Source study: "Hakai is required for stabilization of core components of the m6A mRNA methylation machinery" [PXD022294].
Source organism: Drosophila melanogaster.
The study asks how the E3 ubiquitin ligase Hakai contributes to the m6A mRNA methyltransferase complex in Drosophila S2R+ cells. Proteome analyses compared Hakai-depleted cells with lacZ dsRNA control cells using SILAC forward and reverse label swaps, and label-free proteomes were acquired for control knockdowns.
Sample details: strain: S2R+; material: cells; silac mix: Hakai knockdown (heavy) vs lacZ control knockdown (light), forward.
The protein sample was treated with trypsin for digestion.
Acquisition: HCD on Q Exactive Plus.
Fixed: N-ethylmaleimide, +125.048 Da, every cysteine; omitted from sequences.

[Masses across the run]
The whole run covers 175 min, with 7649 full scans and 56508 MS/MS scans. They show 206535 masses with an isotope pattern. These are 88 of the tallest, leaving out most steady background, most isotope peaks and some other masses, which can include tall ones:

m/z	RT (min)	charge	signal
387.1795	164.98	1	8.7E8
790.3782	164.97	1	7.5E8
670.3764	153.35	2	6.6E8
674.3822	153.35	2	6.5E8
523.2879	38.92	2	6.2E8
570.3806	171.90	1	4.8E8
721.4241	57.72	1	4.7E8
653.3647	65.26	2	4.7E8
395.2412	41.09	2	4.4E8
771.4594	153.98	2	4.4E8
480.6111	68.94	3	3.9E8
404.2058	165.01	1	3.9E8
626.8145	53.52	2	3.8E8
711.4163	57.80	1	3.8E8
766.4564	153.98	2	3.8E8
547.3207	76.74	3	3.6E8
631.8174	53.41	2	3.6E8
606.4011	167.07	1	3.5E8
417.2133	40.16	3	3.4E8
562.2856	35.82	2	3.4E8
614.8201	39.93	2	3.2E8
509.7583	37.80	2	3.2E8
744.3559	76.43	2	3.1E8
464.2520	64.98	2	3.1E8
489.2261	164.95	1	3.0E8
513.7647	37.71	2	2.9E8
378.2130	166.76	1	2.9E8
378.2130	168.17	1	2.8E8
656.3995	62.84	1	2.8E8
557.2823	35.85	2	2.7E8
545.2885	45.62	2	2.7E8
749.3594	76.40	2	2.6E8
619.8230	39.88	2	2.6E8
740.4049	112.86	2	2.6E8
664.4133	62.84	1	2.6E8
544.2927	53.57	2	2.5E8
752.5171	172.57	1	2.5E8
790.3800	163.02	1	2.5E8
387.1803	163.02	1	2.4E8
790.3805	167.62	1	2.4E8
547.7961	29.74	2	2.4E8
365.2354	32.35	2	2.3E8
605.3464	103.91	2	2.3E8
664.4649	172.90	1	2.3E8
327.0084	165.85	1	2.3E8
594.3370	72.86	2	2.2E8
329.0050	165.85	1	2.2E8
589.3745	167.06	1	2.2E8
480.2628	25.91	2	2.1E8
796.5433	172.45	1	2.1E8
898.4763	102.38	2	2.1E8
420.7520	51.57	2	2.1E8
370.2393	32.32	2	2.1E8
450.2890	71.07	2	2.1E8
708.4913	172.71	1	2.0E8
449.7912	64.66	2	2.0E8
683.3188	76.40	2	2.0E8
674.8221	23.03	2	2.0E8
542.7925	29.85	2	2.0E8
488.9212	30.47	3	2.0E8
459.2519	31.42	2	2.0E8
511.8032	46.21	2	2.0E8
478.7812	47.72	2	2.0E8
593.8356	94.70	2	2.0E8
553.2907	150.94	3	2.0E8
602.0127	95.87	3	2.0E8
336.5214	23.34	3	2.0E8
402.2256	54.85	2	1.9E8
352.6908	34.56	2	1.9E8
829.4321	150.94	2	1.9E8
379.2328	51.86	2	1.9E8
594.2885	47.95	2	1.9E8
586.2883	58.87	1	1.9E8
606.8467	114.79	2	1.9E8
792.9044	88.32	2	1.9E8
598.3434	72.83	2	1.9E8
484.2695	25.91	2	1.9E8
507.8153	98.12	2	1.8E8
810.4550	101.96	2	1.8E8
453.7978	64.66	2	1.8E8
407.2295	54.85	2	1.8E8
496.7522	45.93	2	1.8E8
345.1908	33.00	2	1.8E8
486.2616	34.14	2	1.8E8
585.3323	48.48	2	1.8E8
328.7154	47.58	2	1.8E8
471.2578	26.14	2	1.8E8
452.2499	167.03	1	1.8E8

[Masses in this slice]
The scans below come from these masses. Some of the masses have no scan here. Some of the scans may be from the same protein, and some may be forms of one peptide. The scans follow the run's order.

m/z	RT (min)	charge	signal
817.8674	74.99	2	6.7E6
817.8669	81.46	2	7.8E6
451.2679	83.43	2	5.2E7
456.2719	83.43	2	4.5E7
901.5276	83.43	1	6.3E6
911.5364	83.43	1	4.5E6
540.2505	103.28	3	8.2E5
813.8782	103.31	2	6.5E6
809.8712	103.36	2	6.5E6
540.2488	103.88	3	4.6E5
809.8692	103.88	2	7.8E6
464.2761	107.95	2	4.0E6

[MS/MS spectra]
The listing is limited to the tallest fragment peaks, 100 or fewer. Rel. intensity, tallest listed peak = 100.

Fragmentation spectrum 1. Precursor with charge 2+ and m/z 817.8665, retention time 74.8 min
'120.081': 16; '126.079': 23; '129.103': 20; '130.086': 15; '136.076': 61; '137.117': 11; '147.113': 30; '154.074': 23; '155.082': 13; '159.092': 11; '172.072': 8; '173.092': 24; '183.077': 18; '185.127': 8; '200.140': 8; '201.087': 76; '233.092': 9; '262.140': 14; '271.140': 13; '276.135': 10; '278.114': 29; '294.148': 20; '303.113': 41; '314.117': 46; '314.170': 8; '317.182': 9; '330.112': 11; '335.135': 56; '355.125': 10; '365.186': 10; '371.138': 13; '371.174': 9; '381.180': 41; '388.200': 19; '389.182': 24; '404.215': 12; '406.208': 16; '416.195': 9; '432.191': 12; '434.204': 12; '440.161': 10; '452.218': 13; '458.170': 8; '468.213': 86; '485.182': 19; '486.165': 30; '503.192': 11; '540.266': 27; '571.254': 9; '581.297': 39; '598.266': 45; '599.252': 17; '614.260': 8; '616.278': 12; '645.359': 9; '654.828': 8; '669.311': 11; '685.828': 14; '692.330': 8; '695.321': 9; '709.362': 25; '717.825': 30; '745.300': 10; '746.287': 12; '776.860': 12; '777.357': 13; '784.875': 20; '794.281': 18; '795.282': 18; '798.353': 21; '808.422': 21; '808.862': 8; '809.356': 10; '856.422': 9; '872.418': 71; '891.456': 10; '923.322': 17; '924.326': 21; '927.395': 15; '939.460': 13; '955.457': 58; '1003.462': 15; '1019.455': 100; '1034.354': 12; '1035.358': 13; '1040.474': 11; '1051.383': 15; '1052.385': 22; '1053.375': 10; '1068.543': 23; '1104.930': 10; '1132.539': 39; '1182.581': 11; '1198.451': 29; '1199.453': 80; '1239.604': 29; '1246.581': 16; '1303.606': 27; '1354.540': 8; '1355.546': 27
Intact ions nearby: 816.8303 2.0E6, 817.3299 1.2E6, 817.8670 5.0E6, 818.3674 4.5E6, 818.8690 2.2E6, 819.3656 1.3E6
Fragment assignments:
  147.113 y(1) +K
  294.148 y(2) +M(ox)
  381.180 y(3) +S
  468.213 y(4) +S
  581.297 y(5) +L
  709.362 y(6) +Q
  872.418 y(7) +Y
  1019.455 y(8) +M(ox)
  1132.539 y(9) +I
  1246.581 y(10) +N
  1303.606 y(11) +G
  717.825 y(12)^2 +M
  201.087 b(2) +EA
  503.192 b(5) +MGN
  616.278 b(6) +I
  129.103 y(1)-H2O
  130.086 y(1)-NH3
  317.182 y(3)-CH4SO
  404.215 y(4)-CH4SO
  645.359 y(6)-CH4SO
  692.330 y(6)-NH3
  808.422 y(7)-CH4SO
  955.457 y(8)-CH4SO
  1068.543 y(9)-CH4SO
  1182.581 y(10)-CH4SO
  1239.604 y(11)-CH4SO
  685.828 y(12)-CH4SO^2
  183.077 b(2)-H2O
  314.117 b(3)-H2O
  371.138 b(4)-H2O
  485.182 b(5)-H2O
  486.165 b(5)-NH3
  598.266 b(6)-H2O
  599.252 b(6)-NH3
  745.300 b(7)-H2O
  746.287 b(7)-NH3
  173.092 a(2)
  808.862 parent-H2O^2
  809.356 parent-NH3^2
  172.072 GN internal
  303.113 MGN internal
  416.195 MGNI internal
  432.191 GNIM(ox) internal
  136.076 imm(Y)
Proposed peptide: EAMGNIM(ox)YQLSSM(ox)K (prob. 99%)
Protein: V-type proton ATPase catalytic subunit A isoform 2 (Vha68-2, Q27331)

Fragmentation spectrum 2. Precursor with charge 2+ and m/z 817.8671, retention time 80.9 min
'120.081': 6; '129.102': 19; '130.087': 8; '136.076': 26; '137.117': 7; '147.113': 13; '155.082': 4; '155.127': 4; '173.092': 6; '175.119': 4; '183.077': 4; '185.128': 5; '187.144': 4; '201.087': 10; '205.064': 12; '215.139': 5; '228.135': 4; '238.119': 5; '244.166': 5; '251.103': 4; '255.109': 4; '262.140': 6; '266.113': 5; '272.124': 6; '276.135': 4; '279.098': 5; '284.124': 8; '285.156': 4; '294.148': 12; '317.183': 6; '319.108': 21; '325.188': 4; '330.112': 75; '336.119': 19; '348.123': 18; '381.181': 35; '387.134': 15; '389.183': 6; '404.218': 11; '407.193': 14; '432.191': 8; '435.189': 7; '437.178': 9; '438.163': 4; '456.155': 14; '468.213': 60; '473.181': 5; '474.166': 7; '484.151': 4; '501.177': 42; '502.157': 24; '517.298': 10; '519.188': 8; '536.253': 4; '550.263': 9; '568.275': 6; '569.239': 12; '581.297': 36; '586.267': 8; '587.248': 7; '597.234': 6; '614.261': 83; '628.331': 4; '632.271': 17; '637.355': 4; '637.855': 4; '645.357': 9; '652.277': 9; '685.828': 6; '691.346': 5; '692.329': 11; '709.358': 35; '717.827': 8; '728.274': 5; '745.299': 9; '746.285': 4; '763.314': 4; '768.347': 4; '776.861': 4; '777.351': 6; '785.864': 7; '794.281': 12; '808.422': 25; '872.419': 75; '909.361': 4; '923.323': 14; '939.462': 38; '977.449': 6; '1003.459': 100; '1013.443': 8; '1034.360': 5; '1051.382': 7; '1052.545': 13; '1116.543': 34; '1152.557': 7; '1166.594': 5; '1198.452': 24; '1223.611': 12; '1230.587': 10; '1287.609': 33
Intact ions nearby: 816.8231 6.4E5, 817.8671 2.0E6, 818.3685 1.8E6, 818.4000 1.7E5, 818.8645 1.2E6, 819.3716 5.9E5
The same precursor as scan 1, but 6 min later. A modification may sit on another residue here, which would move the fragments between the two sites. The peaks in common include that scan's y(1), y(2), y(3), y(4), y(5), y(6), y(7) and y(12)^2.
Fragment assignments:
  147.113 y(1) +K
  294.148 y(2) +M(ox)
  381.181 y(3) +S
  468.213 y(4) +S
  581.297 y(5) +L
  709.358 y(6) +Q
  872.419 y(7) +Y
  1003.459 y(8) +M
  1116.543 y(9) +I
  1230.587 y(10) +N
  1287.609 y(11) +G
  717.827 y(12)^2 +M(ox)
  201.087 b(2) +EA
  348.123 b(3) +M(ox)
  519.188 b(5) +GN
  632.271 b(6) +I
  763.314 b(7) +M
  129.102 y(1)-H2O
  130.087 y(1)-NH3
  276.135 y(2)-H2O
  317.183 y(3)-CH4SO
  404.218 y(4)-CH4SO
  517.298 y(5)-CH4SO
  645.357 y(6)-CH4SO
  691.346 y(6)-H2O
  692.329 y(6)-NH3
  808.422 y(7)-CH4SO
  939.462 y(8)-CH4SO
  1052.545 y(9)-CH4SO
  550.263 y(9)-NH3^2
  1166.594 y(10)-CH4SO
  1223.611 y(11)-CH4SO
  685.828 y(12)-CH4SO^2
  183.077 b(2)-H2O
  284.124 b(3)-CH4SO
  330.112 b(3)-H2O
  387.134 b(4)-H2O
  501.177 b(5)-H2O
  502.157 b(5)-NH3
  568.275 b(6)-CH4SO
  614.261 b(6)-H2O
  745.299 b(7)-H2O
  746.285 b(7)-NH3
  173.092 a(2)
  785.864 parent-CH4SO^2
  205.064 M(ox)G internal
  228.135 NI internal
  285.156 GNI internal
  319.108 M(ox)GN internal
  432.191 M(ox)GNI internal
  435.189 LSSM(ox) internal
  536.253 IMYQ internal
  136.076 imm(Y)
Proposed peptide: EAM(ox)GNIMYQLSSM(ox)K (prob. 99%)
Protein: V-type proton ATPase catalytic subunit A isoform 2 (Vha68-2, Q27331)

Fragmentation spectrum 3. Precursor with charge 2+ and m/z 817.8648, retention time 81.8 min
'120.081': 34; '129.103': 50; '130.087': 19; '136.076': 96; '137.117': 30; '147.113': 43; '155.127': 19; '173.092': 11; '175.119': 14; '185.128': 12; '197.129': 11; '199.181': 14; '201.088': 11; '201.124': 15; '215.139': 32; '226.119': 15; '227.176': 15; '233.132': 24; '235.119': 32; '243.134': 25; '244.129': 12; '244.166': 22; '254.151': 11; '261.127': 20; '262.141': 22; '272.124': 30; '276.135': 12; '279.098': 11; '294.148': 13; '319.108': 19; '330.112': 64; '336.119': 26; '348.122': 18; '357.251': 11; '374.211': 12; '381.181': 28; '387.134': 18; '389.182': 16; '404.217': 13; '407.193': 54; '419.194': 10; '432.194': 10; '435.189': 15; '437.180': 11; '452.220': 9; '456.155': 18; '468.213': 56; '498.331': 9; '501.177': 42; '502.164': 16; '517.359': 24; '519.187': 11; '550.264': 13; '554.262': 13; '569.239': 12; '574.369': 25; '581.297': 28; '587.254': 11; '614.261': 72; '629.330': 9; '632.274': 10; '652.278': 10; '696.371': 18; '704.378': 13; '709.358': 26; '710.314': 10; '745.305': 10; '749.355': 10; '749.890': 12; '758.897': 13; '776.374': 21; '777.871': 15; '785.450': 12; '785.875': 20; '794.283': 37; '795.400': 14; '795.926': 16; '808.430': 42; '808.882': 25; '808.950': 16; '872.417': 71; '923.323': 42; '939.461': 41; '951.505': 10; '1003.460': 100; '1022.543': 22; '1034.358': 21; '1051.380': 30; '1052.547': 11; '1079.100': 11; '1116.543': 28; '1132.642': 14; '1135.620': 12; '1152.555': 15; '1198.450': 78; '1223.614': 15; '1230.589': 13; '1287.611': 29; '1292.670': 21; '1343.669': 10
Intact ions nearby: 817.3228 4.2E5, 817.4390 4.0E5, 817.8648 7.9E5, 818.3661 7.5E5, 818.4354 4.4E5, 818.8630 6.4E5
The same precursor as scan 1, but 7 min later. A modification may sit on another residue here, which would move the fragments between the two sites. The peaks in common include that scan's b(2), y(1), y(2), y(3), y(4), y(5), y(6) and y(7).
Fragment assignments:
  147.113 y(1) +K
  294.148 y(2) +M(ox)
  381.181 y(3) +S
  468.213 y(4) +S
  581.297 y(5) +L
  709.358 y(6) +Q
  872.417 y(7) +Y
  1003.460 y(8) +M
  1116.543 y(9) +I
  1230.589 y(10) +N
  1287.611 y(11) +G
  201.088 b(2) +EA
  348.122 b(3) +M(ox)
  519.187 b(5) +GN
  632.274 b(6) +I
  129.103 y(1)-H2O
  130.087 y(1)-NH3
  404.217 y(4)-CH4SO
  939.461 y(8)-CH4SO
  1052.547 y(9)-CH4SO
  550.264 y(9)-NH3^2
  1223.614 y(11)-CH4SO
  330.112 b(3)-H2O
  387.134 b(4)-H2O
  501.177 b(5)-H2O
  502.164 b(5)-NH3
  614.261 b(6)-H2O
  745.305 b(7)-H2O
  173.092 a(2)
  319.108 M(ox)GN internal
  432.194 M(ox)GNI internal
  435.189 LSSM(ox) internal
  136.076 imm(Y)
Proposed peptide: EAM(ox)GNIMYQLSSM(ox)K (prob. 99%)
Protein: V-type proton ATPase catalytic subunit A isoform 2 (Vha68-2, Q27331)

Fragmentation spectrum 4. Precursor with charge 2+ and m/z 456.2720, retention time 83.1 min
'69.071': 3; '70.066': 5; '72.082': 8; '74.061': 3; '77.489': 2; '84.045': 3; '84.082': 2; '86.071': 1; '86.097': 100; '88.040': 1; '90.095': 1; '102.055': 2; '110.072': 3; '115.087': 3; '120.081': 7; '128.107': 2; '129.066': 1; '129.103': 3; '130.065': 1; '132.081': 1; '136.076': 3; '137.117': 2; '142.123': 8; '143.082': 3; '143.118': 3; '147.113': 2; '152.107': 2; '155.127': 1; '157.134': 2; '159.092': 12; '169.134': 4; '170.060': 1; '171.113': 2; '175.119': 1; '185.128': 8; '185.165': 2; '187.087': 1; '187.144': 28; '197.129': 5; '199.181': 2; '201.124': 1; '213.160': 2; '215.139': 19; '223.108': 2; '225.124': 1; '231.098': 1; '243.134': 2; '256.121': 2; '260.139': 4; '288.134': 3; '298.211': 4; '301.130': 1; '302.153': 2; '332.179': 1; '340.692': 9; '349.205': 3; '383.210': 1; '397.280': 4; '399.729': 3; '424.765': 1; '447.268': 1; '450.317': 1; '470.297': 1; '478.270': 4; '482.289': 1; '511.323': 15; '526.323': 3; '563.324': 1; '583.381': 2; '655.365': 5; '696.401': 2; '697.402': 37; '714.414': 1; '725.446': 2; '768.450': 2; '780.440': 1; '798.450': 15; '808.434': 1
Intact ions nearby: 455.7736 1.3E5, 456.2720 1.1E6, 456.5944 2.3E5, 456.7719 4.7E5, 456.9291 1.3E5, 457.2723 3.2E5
Fragment assignments:
  185.128 y(1) +R(+10)
  298.211 y(2) +I
  397.280 y(3) +V
  511.323 y(4) +N
  697.402 y(5) +W
  349.205 y(5)^2
  798.450 y(6) +T
  399.729 y(6)^2
  215.139 b(2) +IT
  340.692 y(5)-NH3^2
  780.440 y(6)-H2O
  197.129 b(2)-H2O
  383.210 b(3)-H2O
  187.144 a(2)
  447.268 parent-H2O^2
  185.165 VI-CO internal
  213.160 VI internal
  260.139 TW-CO internal
  288.134 TW internal
  301.130 WN internal
  72.082 imm(V)
  74.061 imm(T)
  86.097 imm(L/I)
  159.092 imm(W)
Proposed peptide: ITWNVIR(+10) (prob. 99%)
Protein: V-type proton ATPase catalytic subunit A isoform 2 (Vha68-2, Q27331)

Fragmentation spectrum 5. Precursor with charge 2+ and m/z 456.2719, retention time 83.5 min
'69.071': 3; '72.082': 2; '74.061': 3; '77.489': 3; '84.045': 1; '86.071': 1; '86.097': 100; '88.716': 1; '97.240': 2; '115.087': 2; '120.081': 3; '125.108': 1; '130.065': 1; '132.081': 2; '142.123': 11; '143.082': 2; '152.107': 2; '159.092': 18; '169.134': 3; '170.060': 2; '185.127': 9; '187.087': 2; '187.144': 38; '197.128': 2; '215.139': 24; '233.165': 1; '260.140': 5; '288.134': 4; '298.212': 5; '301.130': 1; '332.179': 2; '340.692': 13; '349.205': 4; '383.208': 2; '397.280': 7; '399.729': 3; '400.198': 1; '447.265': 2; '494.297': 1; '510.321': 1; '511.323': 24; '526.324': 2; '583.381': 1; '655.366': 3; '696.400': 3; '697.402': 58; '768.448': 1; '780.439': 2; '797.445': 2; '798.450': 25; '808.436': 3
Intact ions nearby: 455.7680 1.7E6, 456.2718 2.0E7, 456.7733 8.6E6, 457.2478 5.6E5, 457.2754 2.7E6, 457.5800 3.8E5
The same precursor as scan 4 and at about the same time. The peaks in common include scan 4's y(1), y(2), y(3), y(4), y(5), y(5)^2, y(6) and y(6)^2.
Fragment assignments:
  185.127 y(1) +R(+10)
  298.212 y(2) +I
  397.280 y(3) +V
  511.323 y(4) +N
  697.402 y(5) +W
  349.205 y(5)^2
  798.450 y(6) +T
  399.729 y(6)^2
  215.139 b(2) +IT
  494.297 y(4)-NH3
  340.692 y(5)-NH3^2
  780.439 y(6)-H2O
  197.128 b(2)-H2O
  383.208 b(3)-H2O
  187.144 a(2)
  447.265 parent-H2O^2
  260.140 TW-CO internal
  288.134 TW internal
  301.130 WN internal
  400.198 WNV internal
  72.082 imm(V)
  74.061 imm(T)
  86.097 imm(L/I)
  159.092 imm(W)
Proposed peptide: ITWNVIR(+10) (prob. 99%)
Protein: V-type proton ATPase catalytic subunit A isoform 2 (Vha68-2, Q27331)

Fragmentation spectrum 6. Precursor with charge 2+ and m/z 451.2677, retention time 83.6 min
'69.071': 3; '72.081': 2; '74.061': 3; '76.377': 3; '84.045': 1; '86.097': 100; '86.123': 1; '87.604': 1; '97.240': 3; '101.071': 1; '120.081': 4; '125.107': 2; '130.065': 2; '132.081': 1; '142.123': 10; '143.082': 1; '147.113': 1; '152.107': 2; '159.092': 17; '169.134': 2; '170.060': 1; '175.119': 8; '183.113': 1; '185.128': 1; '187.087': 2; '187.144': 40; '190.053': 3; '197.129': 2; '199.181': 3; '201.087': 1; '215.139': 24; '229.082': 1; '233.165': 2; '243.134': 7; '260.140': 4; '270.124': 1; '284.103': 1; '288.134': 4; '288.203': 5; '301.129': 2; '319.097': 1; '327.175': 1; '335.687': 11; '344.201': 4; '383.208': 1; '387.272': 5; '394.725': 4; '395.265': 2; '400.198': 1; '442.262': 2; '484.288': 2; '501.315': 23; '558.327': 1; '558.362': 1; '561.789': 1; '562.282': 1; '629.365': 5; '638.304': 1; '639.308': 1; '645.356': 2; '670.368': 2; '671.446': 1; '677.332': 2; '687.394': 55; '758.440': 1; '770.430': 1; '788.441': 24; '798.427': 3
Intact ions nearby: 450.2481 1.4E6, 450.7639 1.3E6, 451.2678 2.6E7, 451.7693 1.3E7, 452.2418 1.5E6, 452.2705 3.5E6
Compared with scan 5, this peptide measures about 10.01 Da lighter. Recurring here: that scan's b(2). Shifted by that mass: that scan's y(1) to 175.119, y(2) to 288.203, y(3) to 387.272, y(4) to 501.315, y(5) to 687.394.
Fragment assignments:
  175.119 y(1) +R
  288.203 y(2) +I
  387.272 y(3) +V
  501.315 y(4) +N
  687.394 y(5) +W
  344.201 y(5)^2
  788.441 y(6) +T
  394.725 y(6)^2
  215.139 b(2) +IT
  484.288 y(4)-NH3
  670.368 y(5)-NH3
  335.687 y(5)-NH3^2
  770.430 y(6)-H2O
  197.129 b(2)-H2O
  383.208 b(3)-H2O
  187.144 a(2)
  442.262 parent-H2O^2
  260.140 TW-CO internal
  270.124 TW-H2O internal
  288.134 TW internal
  301.129 WN internal
  400.198 WNV internal
  72.081 imm(V)
  74.061 imm(T)
  86.097 imm(L/I)
  159.092 imm(W)
Proposed peptide: ITWNVIR (prob. 99%)
Protein: V-type proton ATPase catalytic subunit A isoform 2 (Vha68-2, Q27331)

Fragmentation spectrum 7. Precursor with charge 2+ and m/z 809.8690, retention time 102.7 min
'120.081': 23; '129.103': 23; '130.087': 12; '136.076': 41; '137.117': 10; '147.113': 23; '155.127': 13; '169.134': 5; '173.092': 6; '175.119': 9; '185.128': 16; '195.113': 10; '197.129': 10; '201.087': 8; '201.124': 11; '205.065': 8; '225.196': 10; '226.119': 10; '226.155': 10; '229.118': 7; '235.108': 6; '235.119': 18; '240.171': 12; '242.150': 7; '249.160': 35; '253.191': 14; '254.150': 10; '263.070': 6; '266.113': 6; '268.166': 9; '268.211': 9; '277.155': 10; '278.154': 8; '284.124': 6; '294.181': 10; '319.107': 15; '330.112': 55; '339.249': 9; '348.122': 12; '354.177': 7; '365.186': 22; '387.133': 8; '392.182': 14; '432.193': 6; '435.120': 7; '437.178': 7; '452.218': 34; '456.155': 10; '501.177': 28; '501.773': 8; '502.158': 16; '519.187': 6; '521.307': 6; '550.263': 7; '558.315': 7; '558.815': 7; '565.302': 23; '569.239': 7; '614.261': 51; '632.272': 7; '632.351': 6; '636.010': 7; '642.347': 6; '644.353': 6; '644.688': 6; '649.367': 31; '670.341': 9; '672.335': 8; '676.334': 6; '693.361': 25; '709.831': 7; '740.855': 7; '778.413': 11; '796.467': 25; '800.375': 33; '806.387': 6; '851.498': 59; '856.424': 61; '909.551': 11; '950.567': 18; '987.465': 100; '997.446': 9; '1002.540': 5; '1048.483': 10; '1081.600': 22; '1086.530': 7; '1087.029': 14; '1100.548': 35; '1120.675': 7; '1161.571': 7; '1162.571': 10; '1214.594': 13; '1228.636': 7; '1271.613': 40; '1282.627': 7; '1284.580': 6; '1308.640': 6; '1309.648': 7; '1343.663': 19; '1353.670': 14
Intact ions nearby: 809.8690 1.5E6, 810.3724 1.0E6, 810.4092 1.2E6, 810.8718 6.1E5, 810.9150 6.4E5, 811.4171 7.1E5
Compared with scan 3, this peptide measures about 15.99 Da lighter. The peaks in common include that scan's b(2), b(3), b(5), b(6) and y(1). Shifted by that mass: that scan's y(2) to 278.154, y(3) to 365.186, y(4) to 452.218, y(5) to 565.302, y(6) to 693.361.
Fragment assignments:
  147.113 y(1) +K
  278.154 y(2) +M
  365.186 y(3) +S
  452.218 y(4) +S
  565.302 y(5) +L
  693.361 y(6) +Q
  856.424 y(7) +Y
  987.465 y(8) +M
  1100.548 y(9) +I
  1214.594 y(10) +N
  1271.613 y(11) +G
  709.831 y(12)^2 +M(ox)
  201.087 b(2) +EA
  348.122 b(3) +M(ox)
  519.187 b(5) +GN
  632.272 b(6) +I
  129.103 y(1)-H2O
  130.087 y(1)-NH3
  676.334 y(6)-NH3
  284.124 b(3)-CH4SO
  330.112 b(3)-H2O
  387.133 b(4)-H2O
  501.177 b(5)-H2O
  502.158 b(5)-NH3
  614.261 b(6)-H2O
  173.092 a(2)
  201.124 LS internal
  205.065 M(ox)G internal
  242.150 QL internal
  319.107 M(ox)GN internal
  432.193 M(ox)GNI internal
  136.076 imm(Y)
Proposed peptide: EAM(ox)GNIMYQLSSMK (prob. 99%)
Protein: V-type proton ATPase catalytic subunit A isoform 2 (Vha68-2, Q27331)

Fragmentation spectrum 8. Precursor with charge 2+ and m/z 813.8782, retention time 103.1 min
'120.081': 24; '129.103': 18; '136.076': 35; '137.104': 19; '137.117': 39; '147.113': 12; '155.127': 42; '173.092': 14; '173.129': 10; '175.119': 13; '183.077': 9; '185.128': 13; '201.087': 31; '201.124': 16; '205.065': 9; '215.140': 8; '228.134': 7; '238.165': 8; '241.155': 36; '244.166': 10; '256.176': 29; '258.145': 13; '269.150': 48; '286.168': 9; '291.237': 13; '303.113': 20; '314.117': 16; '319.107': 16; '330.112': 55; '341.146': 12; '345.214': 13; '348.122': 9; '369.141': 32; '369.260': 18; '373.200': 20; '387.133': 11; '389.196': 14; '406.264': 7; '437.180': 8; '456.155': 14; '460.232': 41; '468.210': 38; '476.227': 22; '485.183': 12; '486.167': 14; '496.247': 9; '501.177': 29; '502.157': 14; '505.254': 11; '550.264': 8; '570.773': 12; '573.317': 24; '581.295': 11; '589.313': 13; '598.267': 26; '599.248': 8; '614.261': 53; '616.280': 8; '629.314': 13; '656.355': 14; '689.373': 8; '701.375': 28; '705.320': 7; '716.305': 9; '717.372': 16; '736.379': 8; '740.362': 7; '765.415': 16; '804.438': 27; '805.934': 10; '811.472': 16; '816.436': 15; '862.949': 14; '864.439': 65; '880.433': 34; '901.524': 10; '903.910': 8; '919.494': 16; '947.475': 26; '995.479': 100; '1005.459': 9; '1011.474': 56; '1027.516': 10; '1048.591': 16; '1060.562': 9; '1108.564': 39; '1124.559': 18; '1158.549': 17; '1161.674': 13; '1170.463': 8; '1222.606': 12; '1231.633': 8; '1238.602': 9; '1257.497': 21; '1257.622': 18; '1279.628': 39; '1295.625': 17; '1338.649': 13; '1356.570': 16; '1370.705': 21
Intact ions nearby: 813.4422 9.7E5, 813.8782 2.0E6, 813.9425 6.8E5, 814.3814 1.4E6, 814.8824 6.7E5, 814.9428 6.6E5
Compared with scan 3, this peptide measures about 7.97 Da lighter. Recurring here: scan 3's b(2) and b(3). Moved by the same mass: scan 3's y(2) to 286.168, y(3) to 373.200, y(4) to 460.232, y(5) to 573.317, y(6) to 701.375.
Fragment assignments:
  155.127 y(1) +K(+8)
  286.168 y(2) +M
  373.200 y(3) +S
  460.232 y(4) +S
  573.317 y(5) +L
  701.375 y(6) +Q
  864.439 y(7) +Y
  995.479 y(8) +M
  1108.564 y(9) +I
  1222.606 y(10) +N
  1279.628 y(11) +G
  201.087 b(2) +EA
  348.122 b(3) +M(ox)
  137.117 y(1)-H2O
  705.320 y(12)-NH3^2
  183.077 b(2)-H2O
  330.112 b(3)-H2O
  341.146 b(4)-CH4SO
  387.133 b(4)-H2O
  501.177 b(5)-H2O
  502.157 b(5)-NH3
  614.261 b(6)-H2O
  173.092 a(2)
  319.107 M(ox)GN internal
  136.076 imm(Y)
Proposed peptide: EAM(ox)GNIMYQLSSMK(+8) (prob. 70%); EAMGNIM(ox)YQLSSMK(+8) (prob. 25%)
Protein: V-type proton ATPase catalytic subunit A isoform 2 (Vha68-2, Q27331)

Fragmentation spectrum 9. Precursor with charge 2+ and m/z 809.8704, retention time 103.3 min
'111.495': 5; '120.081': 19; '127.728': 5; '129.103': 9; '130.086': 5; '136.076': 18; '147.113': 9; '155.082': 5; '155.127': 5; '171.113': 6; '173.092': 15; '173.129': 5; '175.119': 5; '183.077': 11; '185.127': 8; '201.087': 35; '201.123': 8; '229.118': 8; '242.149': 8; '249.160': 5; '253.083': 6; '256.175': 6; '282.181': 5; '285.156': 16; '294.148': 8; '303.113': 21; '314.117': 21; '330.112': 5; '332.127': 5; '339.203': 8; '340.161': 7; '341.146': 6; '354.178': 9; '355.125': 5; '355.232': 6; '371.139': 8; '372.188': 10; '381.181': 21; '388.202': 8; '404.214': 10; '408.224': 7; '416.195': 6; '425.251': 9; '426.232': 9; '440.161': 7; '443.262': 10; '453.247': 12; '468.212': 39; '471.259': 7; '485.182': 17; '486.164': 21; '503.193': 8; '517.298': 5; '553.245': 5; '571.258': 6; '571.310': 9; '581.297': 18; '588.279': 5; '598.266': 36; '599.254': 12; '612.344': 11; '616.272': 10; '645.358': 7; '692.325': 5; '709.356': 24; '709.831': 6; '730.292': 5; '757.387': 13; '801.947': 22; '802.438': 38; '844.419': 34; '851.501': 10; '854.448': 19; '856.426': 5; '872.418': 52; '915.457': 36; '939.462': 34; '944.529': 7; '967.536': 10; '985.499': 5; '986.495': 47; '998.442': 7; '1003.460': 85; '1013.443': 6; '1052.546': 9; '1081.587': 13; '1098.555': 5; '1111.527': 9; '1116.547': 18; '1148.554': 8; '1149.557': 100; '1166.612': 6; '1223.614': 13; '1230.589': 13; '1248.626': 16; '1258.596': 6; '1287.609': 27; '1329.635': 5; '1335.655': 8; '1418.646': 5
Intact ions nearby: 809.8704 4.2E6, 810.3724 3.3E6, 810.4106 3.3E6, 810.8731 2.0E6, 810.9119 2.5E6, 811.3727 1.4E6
Same precursor as scan 7. A modification may sit on another residue here, which would move the fragments between the two sites. Shared peaks include that scan's b(2), y(1) and y(12)^2.
Fragment assignments:
  147.113 y(1) +K
  294.148 y(2) +M(ox)
  381.181 y(3) +S
  468.212 y(4) +S
  581.297 y(5) +L
  709.356 y(6) +Q
  872.418 y(7) +Y
  1003.460 y(8) +M
  1116.547 y(9) +I
  1230.589 y(10) +N
  1287.609 y(11) +G
  1418.646 y(12) +M
  709.831 y(12)^2
  201.087 b(2) +EA
  332.127 b(3) +M
  503.193 b(5) +GN
  616.272 b(6) +I
  129.103 y(1)-H2O
  130.086 y(1)-NH3
  404.214 y(4)-CH4SO
  517.298 y(5)-CH4SO
  645.358 y(6)-CH4SO
  692.325 y(6)-NH3
  939.462 y(8)-CH4SO
  1052.546 y(9)-CH4SO
  1223.614 y(11)-CH4SO
  183.077 b(2)-H2O
  314.117 b(3)-H2O
  371.139 b(4)-H2O
  485.182 b(5)-H2O
  486.164 b(5)-NH3
  598.266 b(6)-H2O
  599.254 b(6)-NH3
  730.292 b(7)-NH3
  173.092 a(2)
  588.279 a(6)
  285.156 GNI internal
  303.113 MGN internal
  416.195 MGNI internal
  136.076 imm(Y)
Proposed peptide: EAMGNIMYQLSSM(ox)K (prob. 99%)
Protein: V-type proton ATPase catalytic subunit A isoform 2 (Vha68-2, Q27331)

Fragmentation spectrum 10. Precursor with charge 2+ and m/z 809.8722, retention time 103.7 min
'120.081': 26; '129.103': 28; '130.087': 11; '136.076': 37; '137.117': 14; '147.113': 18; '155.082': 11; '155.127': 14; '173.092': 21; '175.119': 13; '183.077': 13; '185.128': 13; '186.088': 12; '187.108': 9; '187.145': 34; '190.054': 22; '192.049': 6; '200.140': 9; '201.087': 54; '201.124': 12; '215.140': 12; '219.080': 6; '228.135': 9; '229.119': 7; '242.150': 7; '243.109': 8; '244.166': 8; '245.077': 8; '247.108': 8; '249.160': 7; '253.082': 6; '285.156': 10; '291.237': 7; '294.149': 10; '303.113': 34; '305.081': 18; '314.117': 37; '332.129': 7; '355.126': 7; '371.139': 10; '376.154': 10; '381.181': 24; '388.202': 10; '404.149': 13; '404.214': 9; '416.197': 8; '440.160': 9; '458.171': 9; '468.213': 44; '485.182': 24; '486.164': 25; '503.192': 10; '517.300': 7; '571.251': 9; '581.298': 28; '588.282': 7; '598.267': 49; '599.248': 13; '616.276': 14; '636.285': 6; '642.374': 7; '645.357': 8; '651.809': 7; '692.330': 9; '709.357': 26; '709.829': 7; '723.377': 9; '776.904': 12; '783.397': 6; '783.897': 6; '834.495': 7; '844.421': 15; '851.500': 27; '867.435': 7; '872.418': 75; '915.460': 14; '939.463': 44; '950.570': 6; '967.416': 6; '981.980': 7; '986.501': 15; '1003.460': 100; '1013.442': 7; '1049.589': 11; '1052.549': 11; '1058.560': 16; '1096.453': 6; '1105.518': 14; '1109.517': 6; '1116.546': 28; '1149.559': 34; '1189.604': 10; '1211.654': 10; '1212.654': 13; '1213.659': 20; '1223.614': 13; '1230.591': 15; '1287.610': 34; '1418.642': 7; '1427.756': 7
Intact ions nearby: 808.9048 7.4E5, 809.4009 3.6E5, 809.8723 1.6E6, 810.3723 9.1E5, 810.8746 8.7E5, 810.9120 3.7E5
Same precursor as scan 9 and at about the same time. Recurring here: scan 9's y(6), y(7), y(8), y(9), y(10), y(11), y(12) and y(12)^2.
Fragment assignments:
  147.113 y(1) +K
  294.149 y(2) +M(ox)
  381.181 y(3) +S
  468.213 y(4) +S
  581.298 y(5) +L
  709.357 y(6) +Q
  872.418 y(7) +Y
  1003.460 y(8) +M
  1116.546 y(9) +I
  1230.591 y(10) +N
  1287.610 y(11) +G
  1418.642 y(12) +M
  709.829 y(12)^2
  201.087 b(2) +EA
  332.129 b(3) +M
  503.192 b(5) +GN
  616.276 b(6) +I
  129.103 y(1)-H2O
  130.087 y(1)-NH3
  404.214 y(4)-CH4SO
  517.300 y(5)-CH4SO
  645.357 y(6)-CH4SO
  692.330 y(6)-NH3
  939.463 y(8)-CH4SO
  1052.549 y(9)-CH4SO
  1223.614 y(11)-CH4SO
  183.077 b(2)-H2O
  314.117 b(3)-H2O
  371.139 b(4)-H2O
  485.182 b(5)-H2O
  486.164 b(5)-NH3
  598.267 b(6)-H2O
  599.248 b(6)-NH3
  173.092 a(2)
  588.282 a(6)
  200.140 NI-CO internal
  201.124 LS internal
  228.135 NI internal
  242.150 QL internal
  285.156 GNI internal
  303.113 MGN internal
  416.197 MGNI internal
  136.076 imm(Y)
Proposed peptide: EAMGNIMYQLSSM(ox)K (prob. 99%)
Protein: V-type proton ATPase catalytic subunit A isoform 2 (Vha68-2, Q27331)

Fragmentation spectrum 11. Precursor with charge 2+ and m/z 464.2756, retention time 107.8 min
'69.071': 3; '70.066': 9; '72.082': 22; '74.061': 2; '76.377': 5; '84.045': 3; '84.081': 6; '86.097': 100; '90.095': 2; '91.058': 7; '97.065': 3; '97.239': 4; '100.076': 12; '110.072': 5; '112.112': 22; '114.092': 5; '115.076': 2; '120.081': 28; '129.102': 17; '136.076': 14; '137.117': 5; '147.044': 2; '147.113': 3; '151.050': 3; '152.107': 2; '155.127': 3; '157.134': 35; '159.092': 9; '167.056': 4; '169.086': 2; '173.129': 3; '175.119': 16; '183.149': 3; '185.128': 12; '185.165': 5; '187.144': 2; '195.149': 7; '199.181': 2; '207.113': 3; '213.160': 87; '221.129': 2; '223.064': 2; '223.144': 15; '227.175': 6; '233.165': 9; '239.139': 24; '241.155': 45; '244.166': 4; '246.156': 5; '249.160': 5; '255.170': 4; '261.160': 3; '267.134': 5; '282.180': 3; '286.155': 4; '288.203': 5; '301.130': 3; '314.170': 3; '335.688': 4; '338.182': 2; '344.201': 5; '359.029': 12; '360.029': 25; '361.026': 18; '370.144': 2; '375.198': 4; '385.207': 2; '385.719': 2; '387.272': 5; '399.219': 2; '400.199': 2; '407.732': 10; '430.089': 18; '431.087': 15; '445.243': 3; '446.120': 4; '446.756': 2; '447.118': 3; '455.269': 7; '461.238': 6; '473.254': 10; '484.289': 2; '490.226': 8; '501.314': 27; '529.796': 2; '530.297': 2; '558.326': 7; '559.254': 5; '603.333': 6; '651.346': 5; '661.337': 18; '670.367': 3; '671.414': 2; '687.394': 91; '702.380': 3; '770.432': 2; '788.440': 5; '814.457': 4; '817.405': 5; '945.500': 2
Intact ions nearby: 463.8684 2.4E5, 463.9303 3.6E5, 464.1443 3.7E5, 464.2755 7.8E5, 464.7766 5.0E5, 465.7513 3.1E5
Compared with scan 6, the neutral mass is about 26.02 Da heavier. Shared peaks include scan 6's y(1), y(2), y(3), y(4), y(5), y(5)^2 and y(6). Shifted by that mass: that scan's b(2) to 241.155.
Fragment assignments:
  175.119 y(1) +R
  288.203 y(2) +I
  387.272 y(3) +V
  501.314 y(4) +N
  687.394 y(5) +W
  344.201 y(5)^2
  788.440 y(6) +T
  241.155 b(2) +(+26)-IT
  484.289 y(4)-NH3
  670.367 y(5)-NH3
  335.688 y(5)-NH3^2
  770.432 y(6)-H2O
  385.719 y(6)-H2O^2
  223.144 b(2)-H2O
  112.112 a(1)
  213.160 a(2)
  455.269 parent-H2O^2
  301.130 WN internal
  400.199 WNV internal
  72.082 imm(V)
  74.061 imm(T)
  86.097 imm(L/I)
  159.092 imm(W)
Proposed peptide: (+26)-ITWNVIR (prob. 70%); something else (prob. 30%)
Protein: V-type proton ATPase catalytic subunit A isoform 2 (Vha68-2, Q27331), if the peptide is right

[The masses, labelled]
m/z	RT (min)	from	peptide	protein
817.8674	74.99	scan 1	EAMGNIM(ox)YQLSSM(ox)K	Vha68-2
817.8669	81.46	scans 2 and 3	EAM(ox)GNIMYQLSSM(ox)K	Vha68-2
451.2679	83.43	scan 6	ITWNVIR	Vha68-2
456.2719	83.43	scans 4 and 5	ITWNVIR(+10)	Vha68-2
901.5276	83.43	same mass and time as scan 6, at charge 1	ITWNVIR	Vha68-2
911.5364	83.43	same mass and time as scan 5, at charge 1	ITWNVIR(+10)	Vha68-2
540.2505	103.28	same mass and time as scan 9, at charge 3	EAMGNIMYQLSSM(ox)K	Vha68-2
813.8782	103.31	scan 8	EAM(ox)GNIMYQLSSMK(+8) (site uncertain)	Vha68-2
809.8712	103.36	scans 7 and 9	EAMGNIMYQLSSM(ox)K	Vha68-2
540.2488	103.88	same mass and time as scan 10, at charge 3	EAMGNIMYQLSSM(ox)K	Vha68-2
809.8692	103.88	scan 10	EAMGNIMYQLSSM(ox)K	Vha68-2
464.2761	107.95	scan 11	(+26)-ITWNVIR (uncertain)	Vha68-2, if the peptide is right

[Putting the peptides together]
- Scans 1, 2, 3, 4, 5, 6, 7, 8, 9 and 10: 2 peptides of V-type proton ATPase catalytic subunit A isoform 2 (Vha68-2, Q27331). These scans cover residues 562-582 of its 614 residues. Scan 11 may belong here too.